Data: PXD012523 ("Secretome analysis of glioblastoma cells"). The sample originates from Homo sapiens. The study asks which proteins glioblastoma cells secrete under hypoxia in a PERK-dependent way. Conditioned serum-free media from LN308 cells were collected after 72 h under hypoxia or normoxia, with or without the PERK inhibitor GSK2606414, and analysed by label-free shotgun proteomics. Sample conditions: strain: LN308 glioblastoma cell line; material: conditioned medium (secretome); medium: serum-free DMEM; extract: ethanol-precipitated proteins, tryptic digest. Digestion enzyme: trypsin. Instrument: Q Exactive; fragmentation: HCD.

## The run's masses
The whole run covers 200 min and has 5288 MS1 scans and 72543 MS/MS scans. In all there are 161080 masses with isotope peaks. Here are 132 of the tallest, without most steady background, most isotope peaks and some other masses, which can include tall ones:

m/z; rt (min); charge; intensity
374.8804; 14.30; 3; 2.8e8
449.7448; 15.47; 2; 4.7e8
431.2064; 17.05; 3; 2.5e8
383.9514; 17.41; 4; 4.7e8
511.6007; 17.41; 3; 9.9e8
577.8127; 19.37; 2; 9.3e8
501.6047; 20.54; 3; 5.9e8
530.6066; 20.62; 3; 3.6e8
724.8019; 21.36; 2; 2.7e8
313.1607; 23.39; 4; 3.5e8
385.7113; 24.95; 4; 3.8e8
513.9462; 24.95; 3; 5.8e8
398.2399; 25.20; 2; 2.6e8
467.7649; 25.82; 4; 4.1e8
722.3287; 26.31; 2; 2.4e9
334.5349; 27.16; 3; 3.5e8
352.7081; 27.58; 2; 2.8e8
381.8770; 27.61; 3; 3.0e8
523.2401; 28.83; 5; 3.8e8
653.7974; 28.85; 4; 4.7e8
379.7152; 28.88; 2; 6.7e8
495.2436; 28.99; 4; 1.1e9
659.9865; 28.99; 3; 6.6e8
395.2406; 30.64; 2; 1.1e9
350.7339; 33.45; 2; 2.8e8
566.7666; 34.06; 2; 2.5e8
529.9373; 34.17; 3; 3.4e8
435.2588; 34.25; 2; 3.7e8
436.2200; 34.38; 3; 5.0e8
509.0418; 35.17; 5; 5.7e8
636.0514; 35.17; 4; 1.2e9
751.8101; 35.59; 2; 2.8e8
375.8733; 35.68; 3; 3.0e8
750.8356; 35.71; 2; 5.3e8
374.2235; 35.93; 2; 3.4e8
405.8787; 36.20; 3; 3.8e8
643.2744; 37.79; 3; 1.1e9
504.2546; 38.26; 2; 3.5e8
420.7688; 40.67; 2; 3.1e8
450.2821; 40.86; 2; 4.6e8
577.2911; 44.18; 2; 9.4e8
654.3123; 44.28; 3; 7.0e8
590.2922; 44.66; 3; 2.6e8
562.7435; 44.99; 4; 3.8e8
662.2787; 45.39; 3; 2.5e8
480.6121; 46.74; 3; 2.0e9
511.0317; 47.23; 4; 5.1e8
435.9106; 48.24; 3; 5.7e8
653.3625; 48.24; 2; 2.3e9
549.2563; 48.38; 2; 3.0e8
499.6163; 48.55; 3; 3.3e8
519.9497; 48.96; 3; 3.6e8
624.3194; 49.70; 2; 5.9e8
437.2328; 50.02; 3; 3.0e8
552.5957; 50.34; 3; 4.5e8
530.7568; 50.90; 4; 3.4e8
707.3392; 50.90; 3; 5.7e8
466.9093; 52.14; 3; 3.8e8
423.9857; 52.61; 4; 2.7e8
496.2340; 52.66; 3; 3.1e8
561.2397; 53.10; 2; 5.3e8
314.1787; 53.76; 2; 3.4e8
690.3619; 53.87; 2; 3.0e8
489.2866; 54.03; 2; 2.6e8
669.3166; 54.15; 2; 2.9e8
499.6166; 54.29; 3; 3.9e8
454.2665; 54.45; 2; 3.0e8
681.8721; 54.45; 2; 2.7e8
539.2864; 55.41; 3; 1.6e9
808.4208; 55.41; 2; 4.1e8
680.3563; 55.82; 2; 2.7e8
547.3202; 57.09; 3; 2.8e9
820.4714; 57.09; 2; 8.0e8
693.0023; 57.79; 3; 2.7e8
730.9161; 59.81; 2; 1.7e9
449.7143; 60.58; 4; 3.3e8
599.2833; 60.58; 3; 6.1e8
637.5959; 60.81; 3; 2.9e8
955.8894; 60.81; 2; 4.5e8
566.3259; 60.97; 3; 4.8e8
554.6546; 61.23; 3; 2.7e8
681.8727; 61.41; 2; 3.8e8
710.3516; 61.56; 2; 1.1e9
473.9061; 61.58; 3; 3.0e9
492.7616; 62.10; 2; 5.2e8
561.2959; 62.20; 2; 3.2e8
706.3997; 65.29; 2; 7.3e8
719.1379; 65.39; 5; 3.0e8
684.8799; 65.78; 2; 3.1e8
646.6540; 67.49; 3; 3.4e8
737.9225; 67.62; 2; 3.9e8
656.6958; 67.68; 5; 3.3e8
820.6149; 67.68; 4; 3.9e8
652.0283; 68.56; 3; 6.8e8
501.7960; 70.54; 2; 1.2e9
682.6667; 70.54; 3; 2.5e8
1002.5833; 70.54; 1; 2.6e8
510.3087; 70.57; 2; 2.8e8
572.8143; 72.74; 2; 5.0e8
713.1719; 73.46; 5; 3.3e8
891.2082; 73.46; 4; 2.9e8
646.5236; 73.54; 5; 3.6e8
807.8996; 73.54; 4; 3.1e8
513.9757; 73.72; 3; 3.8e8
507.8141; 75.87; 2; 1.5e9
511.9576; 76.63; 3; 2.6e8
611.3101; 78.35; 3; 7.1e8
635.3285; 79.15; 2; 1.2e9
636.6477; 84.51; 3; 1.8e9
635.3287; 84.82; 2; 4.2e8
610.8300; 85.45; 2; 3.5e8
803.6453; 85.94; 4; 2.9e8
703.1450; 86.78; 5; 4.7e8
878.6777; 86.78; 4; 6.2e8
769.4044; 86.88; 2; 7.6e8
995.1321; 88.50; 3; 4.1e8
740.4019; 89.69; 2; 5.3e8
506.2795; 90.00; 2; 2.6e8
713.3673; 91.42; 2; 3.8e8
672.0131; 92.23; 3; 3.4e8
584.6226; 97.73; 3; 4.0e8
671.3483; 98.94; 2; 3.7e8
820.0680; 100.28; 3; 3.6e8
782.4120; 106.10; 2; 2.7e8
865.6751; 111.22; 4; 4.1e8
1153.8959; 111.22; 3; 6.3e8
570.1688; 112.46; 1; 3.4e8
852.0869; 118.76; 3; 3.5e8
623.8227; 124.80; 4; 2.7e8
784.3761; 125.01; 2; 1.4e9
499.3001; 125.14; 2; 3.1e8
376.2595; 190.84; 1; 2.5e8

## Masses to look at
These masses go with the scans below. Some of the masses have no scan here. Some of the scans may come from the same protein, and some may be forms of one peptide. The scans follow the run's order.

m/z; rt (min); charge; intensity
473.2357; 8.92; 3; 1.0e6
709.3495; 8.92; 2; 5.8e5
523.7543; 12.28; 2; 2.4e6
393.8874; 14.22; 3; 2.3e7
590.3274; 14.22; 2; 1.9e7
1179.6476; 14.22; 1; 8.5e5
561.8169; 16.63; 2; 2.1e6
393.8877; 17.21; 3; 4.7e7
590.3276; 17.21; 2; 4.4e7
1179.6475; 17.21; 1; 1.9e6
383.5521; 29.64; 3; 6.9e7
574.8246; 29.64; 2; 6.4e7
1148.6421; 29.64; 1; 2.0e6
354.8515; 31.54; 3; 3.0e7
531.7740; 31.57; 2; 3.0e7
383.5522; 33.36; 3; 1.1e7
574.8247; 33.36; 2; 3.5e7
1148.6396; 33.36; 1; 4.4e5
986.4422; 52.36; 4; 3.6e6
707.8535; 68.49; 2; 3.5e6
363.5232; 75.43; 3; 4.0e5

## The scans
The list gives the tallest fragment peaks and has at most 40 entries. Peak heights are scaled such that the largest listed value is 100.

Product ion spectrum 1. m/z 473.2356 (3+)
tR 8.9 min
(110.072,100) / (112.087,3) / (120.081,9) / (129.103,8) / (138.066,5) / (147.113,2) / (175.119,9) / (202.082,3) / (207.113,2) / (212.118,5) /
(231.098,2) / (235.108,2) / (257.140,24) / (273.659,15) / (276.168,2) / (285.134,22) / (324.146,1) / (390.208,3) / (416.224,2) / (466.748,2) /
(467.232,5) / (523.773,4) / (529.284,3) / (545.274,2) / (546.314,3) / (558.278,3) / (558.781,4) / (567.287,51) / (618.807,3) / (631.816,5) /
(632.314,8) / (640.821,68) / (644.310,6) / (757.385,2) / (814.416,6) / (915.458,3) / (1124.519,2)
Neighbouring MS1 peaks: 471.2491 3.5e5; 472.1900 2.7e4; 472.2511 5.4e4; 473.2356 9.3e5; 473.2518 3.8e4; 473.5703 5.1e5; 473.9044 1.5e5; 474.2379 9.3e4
Fragment annotation:
mz,ion
175.12,y1
276.17,y2
390.21,y3
546.31,y4
273.66,y4²⁺
416.22,y7²⁺
466.75,y8²⁺
523.77,y9²⁺
567.29,y10²⁺
640.82,y11²⁺
285.13,b2
529.28,y4-NH3
644.31,y5-NH3
757.39,y6-NH3
814.42,y7-NH3
915.46,y8-NH3
558.28,y10-H2O²⁺
558.78,y10-NH3²⁺
631.82,y11-H2O²⁺
632.31,y11-NH3²⁺
1124.52,b10-H2O
257.14,a2
467.23,p-H2O³⁺
202.08,SN internal
207.11,FS-CO internal
235.11,FS internal
110.07,H immonium
112.09,R-NH3 immonium
120.08,F immonium
Candidate peptides:
1) HFSNTGLDRNTR 0.99
From: Sclerostin domain-containing protein 1 (SOSTDC1, Q6X4U4)

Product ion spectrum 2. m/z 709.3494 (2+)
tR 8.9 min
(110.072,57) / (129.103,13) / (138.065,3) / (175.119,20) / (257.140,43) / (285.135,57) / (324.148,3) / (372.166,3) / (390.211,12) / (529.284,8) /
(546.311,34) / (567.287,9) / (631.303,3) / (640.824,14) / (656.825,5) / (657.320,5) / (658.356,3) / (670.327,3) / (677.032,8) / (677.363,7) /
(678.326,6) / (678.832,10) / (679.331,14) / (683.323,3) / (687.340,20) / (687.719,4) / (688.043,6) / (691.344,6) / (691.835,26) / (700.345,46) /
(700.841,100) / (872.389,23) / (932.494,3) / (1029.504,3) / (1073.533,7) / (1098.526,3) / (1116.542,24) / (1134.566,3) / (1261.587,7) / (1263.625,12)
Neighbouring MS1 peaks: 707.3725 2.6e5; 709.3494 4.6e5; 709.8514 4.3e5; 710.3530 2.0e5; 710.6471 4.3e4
The same neutral mass as scan 1, at another charge and at about the same time. Recurring here: that scan's b2, y1, y3, y4, y10²⁺ and y11²⁺.
Fragment annotation:
mz,ion
175.12,y1
390.21,y3
546.31,y4
932.49,y8
567.29,y10²⁺
640.82,y11²⁺
285.14,b2
372.17,b3
872.39,b8
529.28,y4-NH3
1029.50,y9-NH3
1116.54,y10-NH3
257.14,a2
700.35,p-H2O²⁺
700.84,p-NH3²⁺
110.07,H immonium
Candidate peptides:
1) HFSNTGLDRNTR 0.99
From: Sclerostin domain-containing protein 1 (SOSTDC1, Q6X4U4)

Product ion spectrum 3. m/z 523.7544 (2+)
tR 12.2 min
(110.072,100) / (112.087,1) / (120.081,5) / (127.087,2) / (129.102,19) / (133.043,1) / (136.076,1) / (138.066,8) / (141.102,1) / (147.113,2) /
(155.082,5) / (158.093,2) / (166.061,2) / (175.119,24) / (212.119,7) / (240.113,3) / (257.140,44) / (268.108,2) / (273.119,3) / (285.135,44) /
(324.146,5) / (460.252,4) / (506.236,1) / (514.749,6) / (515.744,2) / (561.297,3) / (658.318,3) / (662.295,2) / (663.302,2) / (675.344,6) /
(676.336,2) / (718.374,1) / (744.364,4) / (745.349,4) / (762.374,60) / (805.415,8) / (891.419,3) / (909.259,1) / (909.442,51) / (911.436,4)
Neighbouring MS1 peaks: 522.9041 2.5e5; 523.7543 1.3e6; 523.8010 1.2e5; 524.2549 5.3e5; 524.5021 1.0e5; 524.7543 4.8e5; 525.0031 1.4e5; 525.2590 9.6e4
Compared with scan 2, the neutral mass is about 371.19 Da lighter. Recurring here: that scan's b2 and y1. Shifted by that mass: scan 2's y8 to 561.30 (y5 here).
Fragment annotation:
mz,ion
175.12,y1
460.25,y4
561.30,y5
675.34,y6
762.37,y7
909.44,y8
285.14,b2
158.09,y1-NH3
273.12,y2-NH3
658.32,y6-NH3
744.36,y7-H2O
745.35,y7-NH3
257.14,a2
514.75,p-H2O²⁺
110.07,H immonium
112.09,R-NH3 immonium
120.08,F immonium
Candidate peptides:
1) HFSNTGLDR 0.99
From: Sclerostin domain-containing protein 1 (SOSTDC1, Q6X4U4)

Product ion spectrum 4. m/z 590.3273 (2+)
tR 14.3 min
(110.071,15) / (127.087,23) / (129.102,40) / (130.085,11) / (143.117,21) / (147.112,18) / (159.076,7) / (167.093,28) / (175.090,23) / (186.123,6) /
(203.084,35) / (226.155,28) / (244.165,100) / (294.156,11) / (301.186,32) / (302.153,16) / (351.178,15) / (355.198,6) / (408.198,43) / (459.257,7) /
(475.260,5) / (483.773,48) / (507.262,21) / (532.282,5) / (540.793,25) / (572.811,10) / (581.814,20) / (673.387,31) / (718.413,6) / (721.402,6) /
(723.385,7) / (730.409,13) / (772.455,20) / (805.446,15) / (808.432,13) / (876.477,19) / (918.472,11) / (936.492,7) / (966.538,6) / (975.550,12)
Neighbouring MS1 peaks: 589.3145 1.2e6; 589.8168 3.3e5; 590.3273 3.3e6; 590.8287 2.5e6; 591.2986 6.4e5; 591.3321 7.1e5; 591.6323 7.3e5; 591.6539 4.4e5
Fragment annotation:
mz,ion
147.11,y1
244.17,y2
459.26,y4
673.39,y6
772.46,y7
966.54,y8
483.77,y8²⁺
540.79,y9²⁺
408.20,b3
507.26,b4
721.40,b6
808.43,b7
936.49,b8
129.10,y1-H2O
130.09,y1-NH3
226.16,y2-H2O
355.20,y3-NH3
475.26,y8-NH3²⁺
532.28,y9-NH3²⁺
918.47,b8-H2O
186.12,a2
581.81,p-NH3²⁺
294.16,H(+57.02)V internal
110.07,H immonium
Candidate peptides:
1) VNH(+57.02)VTLSQPK 0.90
From: Beta-2-microglobulin (B2M, P61769)

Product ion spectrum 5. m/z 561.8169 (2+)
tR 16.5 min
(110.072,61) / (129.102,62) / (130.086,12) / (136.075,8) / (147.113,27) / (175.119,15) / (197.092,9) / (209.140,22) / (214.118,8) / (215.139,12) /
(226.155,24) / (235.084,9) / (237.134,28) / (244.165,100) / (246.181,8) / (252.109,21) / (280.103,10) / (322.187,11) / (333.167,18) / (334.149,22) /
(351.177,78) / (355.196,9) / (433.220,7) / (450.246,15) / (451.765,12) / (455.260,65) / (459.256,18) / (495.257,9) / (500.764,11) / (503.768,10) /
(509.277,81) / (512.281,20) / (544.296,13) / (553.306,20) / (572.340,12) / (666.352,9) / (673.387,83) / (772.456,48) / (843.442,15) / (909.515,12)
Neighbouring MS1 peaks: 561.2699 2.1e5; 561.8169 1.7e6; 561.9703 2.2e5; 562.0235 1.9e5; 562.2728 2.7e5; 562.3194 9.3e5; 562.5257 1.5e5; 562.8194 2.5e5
Against scan 4, the neutral mass is about 57.02 Da lighter. Shared peaks include scan 4's y1, y2, y4, y6 and y7. Shifted by that mass, divided by the ion's charge: that scan's b3 to 351.18, b4 to 450.25, y8 to 909.52, y8²⁺ to 455.26, y9²⁺ to 512.28.
Fragment annotation:
mz,ion
147.11,y1
244.17,y2
459.26,y4
572.34,y5
673.39,y6
772.46,y7
909.52,y8
455.26,y8²⁺
512.28,y9²⁺
214.12,b2
351.18,b3
450.25,b4
129.10,y1-H2O
130.09,y1-NH3
226.16,y2-H2O
355.20,y3-NH3
503.77,y9-NH3²⁺
197.09,b2-NH3
333.17,b3-H2O
334.15,b3-NH3
433.22,b4-NH3
553.31,p-NH3²⁺
209.14,HV-CO internal
215.14,TL internal
237.13,HV internal
252.11,NH internal
110.07,H immonium
Candidate peptides:
1) VNHVTLSQPK 0.99
From: Beta-2-microglobulin (B2M, P61769)

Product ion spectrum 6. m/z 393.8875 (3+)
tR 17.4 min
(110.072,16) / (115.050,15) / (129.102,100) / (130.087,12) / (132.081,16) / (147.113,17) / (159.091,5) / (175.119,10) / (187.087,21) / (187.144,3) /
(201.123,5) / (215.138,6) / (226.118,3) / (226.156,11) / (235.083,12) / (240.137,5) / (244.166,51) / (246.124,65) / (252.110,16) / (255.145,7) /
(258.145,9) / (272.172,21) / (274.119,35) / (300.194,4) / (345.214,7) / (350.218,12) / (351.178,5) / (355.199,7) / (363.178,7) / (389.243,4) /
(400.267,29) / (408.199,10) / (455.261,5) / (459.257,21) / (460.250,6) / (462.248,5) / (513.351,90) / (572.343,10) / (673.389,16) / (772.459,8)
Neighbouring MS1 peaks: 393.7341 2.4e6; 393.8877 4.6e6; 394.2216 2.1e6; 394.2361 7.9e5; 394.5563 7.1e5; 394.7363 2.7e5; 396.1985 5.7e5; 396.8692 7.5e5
Same neutral mass as scan 4, in a different charge state, but 3 min later. A modification may sit on another residue here, which would move the fragments between the two sites. Shared peaks include that scan's b3, y1, y2, y4, y6 and y7.
Fragment annotation:
mz,ion
147.11,y1
244.17,y2
459.26,y4
572.34,y5
673.39,y6
772.46,y7
455.26,y8²⁺
408.20,b3
130.09,y1-NH3
226.16,y2-H2O
355.20,y3-NH3
129.10,a1
351.18,NHV internal
110.07,H immonium
Candidate peptides:
1) (+57.02)-VNHVTLSQPK 0.70
2) none of these 0.30
From: Beta-2-microglobulin (B2M, P61769), if the peptide is right

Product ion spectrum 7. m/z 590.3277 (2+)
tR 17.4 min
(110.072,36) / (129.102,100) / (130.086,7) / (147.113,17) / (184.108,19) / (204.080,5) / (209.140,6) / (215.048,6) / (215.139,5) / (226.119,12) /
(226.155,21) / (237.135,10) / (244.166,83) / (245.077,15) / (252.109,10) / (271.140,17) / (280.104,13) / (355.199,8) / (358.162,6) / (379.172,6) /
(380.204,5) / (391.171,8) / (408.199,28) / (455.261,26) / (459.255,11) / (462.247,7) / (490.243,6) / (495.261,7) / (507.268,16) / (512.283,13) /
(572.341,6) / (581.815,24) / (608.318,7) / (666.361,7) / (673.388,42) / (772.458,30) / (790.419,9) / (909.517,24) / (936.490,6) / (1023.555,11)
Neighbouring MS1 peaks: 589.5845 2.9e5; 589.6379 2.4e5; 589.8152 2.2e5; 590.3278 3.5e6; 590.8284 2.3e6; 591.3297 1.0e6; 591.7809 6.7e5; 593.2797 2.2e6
The same precursor as scan 4, but 3 min later. A modification may sit on another residue here, which would move the fragments between the two sites. Shared peaks include scan 4's b3, b4, b8, y1, y2, y4, y6 and y7.
Fragment annotation:
mz,ion
147.11,y1
244.17,y2
459.26,y4
572.34,y5
673.39,y6
772.46,y7
909.52,y8
455.26,y8²⁺
1023.56,y9
512.28,y9²⁺
271.14,b2
408.20,b3
507.27,b4
608.32,b5
936.49,b8
130.09,y1-NH3
226.16,y2-H2O
355.20,y3-NH3
391.17,b3-NH3
490.24,b4-NH3
790.42,b7-H2O
129.10,a1
380.20,a3
581.82,p-NH3²⁺
209.14,HV-CO internal
215.14,TL internal
226.12,QP internal
237.14,HV internal
252.11,NH internal
110.07,H immonium
Candidate peptides:
1) (+57.02)-VNHVTLSQPK 0.85
2) none of these 0.15
From: Beta-2-microglobulin (B2M, P61769)

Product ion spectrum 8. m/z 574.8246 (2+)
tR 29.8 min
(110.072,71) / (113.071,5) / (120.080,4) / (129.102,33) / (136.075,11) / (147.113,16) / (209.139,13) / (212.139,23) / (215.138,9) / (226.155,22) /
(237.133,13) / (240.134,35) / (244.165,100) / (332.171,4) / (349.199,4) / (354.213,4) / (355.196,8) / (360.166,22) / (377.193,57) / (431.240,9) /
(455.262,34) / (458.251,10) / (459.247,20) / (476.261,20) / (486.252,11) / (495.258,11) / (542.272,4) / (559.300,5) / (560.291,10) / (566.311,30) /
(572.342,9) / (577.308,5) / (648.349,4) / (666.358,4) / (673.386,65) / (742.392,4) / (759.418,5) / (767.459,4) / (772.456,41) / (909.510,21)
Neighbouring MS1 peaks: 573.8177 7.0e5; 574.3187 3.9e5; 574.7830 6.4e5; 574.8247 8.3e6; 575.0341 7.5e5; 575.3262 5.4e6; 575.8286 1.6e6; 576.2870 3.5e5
Against scan 5, this peptide measures about 26.02 Da heavier. Shared peaks include scan 5's y1, y2, y5, y6, y7, y8 and y8²⁺. Shifted by that mass: scan 5's b2 to 240.13, b3 to 377.19, b4 to 476.26.
Fragment annotation:
mz,ion
147.11,y1
244.17,y2
572.34,y5
673.39,y6
772.46,y7
909.51,y8
455.26,y8²⁺
240.13,b2
377.19,b3
476.26,b4
577.31,b5
129.10,y1-H2O
226.16,y2-H2O
354.21,y3-H2O
355.20,y3-NH3
360.17,b3-NH3
458.25,b4-H2O
559.30,b5-H2O
759.42,b7-H2O
212.14,a2
349.20,a3
566.31,p-NH3²⁺
209.14,HV-CO internal
215.14,TL internal
237.13,HV internal
110.07,H immonium
Candidate peptides:
1) (+26.02)-VNHVTLSQPK 0.90
From: Beta-2-microglobulin (B2M, P61769)

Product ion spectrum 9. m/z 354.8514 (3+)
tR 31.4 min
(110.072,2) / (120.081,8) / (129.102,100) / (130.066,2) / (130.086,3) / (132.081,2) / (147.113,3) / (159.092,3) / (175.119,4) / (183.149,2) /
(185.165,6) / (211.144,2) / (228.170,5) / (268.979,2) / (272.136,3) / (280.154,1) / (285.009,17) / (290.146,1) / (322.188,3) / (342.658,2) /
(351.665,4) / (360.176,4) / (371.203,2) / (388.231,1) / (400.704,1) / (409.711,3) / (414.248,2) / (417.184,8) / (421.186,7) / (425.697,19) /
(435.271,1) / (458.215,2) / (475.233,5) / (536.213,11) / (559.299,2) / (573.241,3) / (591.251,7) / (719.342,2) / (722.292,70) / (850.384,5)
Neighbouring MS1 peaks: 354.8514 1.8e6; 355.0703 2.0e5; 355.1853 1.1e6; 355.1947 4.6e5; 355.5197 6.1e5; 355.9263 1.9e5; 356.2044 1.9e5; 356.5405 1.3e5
Fragment annotation:
mz,ion
421.19,y3
536.21,y4
722.29,y5
850.38,y6
425.70,y6²⁺
475.23,y7²⁺
417.18,y6-NH3²⁺
185.17,a2
228.17,VK internal
272.14,DR internal
414.25,VKW internal
458.22,WDR internal
573.24,WDRD internal
159.09,W immonium
Candidate peptides:
1) IVKWDRDM 0.99
From: Beta-2-microglobulin (B2M, P61769)

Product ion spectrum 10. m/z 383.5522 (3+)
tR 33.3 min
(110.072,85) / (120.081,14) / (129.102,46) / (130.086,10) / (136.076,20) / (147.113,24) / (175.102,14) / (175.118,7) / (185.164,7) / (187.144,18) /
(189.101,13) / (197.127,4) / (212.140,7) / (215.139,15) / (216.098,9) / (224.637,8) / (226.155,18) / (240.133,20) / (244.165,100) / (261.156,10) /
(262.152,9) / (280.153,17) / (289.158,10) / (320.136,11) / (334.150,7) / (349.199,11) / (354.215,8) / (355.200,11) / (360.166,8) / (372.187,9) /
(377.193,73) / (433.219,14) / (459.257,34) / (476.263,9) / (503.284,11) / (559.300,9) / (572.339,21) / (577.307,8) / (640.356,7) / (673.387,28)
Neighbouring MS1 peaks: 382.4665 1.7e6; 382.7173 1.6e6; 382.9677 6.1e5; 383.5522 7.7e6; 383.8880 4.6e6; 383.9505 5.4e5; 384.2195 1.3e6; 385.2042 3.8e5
Same neutral mass as scan 8, at another charge, but 4 min later. Recurring here: that scan's b2, b3, b4, b5, y1, y2, y5 and y6.
Fragment annotation:
mz,ion
147.11,y1
244.17,y2
459.26,y4
572.34,y5
673.39,y6
240.13,b2
377.19,b3
189.10,b3²⁺
476.26,b4
577.31,b5
289.16,b5²⁺
129.10,y1-H2O
130.09,y1-NH3
226.16,y2-H2O
354.22,y3-H2O
355.20,y3-NH3
360.17,b3-NH3
559.30,b5-H2O
280.15,b5-H2O²⁺
212.14,a2
349.20,a3
187.14,TL-CO internal
197.13,TL-H2O internal
215.14,TL internal
216.10,SQ internal
110.07,H immonium
Candidate peptides:
1) (+26.02)-VNHVTLSQPK 0.85
2) none of these 0.15
From: Beta-2-microglobulin (B2M, P61769)

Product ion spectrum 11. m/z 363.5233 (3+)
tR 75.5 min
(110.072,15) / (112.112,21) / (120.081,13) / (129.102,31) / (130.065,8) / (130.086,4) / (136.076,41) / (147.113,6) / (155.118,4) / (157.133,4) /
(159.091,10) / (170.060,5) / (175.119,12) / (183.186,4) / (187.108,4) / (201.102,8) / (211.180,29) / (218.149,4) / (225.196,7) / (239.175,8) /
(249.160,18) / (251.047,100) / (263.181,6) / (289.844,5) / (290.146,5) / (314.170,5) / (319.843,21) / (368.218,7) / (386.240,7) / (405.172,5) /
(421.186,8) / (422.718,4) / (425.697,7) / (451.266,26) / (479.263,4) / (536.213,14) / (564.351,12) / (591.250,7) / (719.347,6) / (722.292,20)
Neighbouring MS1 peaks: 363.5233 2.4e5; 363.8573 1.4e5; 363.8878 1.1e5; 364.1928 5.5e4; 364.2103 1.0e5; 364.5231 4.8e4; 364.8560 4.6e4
Compared with scan 9, the neutral mass is about 26.02 Da heavier. Recurring here: that scan's y3, y4, y5 and y6²⁺.
Fragment annotation:
mz,ion
421.19,y3
536.21,y4
722.29,y5
425.70,y6²⁺
239.18,b2
112.11,a1
211.18,a2
159.09,W immonium
Candidate peptides:
1) (+26.02)-IVKWDRDM 0.65
2) none of these 0.35
From: Beta-2-microglobulin (B2M, P61769), if the peptide is right

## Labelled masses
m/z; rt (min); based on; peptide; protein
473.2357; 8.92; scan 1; HFSNTGLDRNTR; SOSTDC1
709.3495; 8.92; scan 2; HFSNTGLDRNTR; SOSTDC1
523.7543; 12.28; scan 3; HFSNTGLDR; SOSTDC1
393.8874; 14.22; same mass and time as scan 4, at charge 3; VNH(+57.02)VTLSQPK; B2M
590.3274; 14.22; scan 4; VNH(+57.02)VTLSQPK; B2M
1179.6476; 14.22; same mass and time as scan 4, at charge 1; VNH(+57.02)VTLSQPK; B2M
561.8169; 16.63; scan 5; VNHVTLSQPK; B2M
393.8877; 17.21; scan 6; (+57.02)-VNHVTLSQPK (uncertain); B2M, if the peptide is right
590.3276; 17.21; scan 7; (+57.02)-VNHVTLSQPK; B2M
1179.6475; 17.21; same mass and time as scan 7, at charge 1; (+57.02)-VNHVTLSQPK; B2M
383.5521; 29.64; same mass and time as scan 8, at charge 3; (+26.02)-VNHVTLSQPK; B2M
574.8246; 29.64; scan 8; (+26.02)-VNHVTLSQPK; B2M
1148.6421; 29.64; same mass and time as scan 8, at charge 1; (+26.02)-VNHVTLSQPK; B2M
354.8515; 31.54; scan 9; IVKWDRDM; B2M
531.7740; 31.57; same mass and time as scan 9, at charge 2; IVKWDRDM; B2M
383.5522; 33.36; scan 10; (+26.02)-VNHVTLSQPK; B2M
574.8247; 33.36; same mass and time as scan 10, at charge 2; (+26.02)-VNHVTLSQPK; B2M
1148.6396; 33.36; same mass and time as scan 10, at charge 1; (+26.02)-VNHVTLSQPK; B2M
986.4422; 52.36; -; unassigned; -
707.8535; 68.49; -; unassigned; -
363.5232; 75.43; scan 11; (+26.02)-IVKWDRDM (uncertain); B2M, if the peptide is right

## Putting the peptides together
- Scans 1, 2 and 3: 2 peptides of Sclerostin domain-containing protein 1 (SOSTDC1, Q6X4U4). These scans cover residues 59-70 of its 206 residues.
- Scans 4, 5, 7, 8, 9 and 10: 2 peptides of Beta-2-microglobulin (B2M, P61769). These scans cover residues 102-119 of its 119 residues. Scans 6 and 11 may belong here too.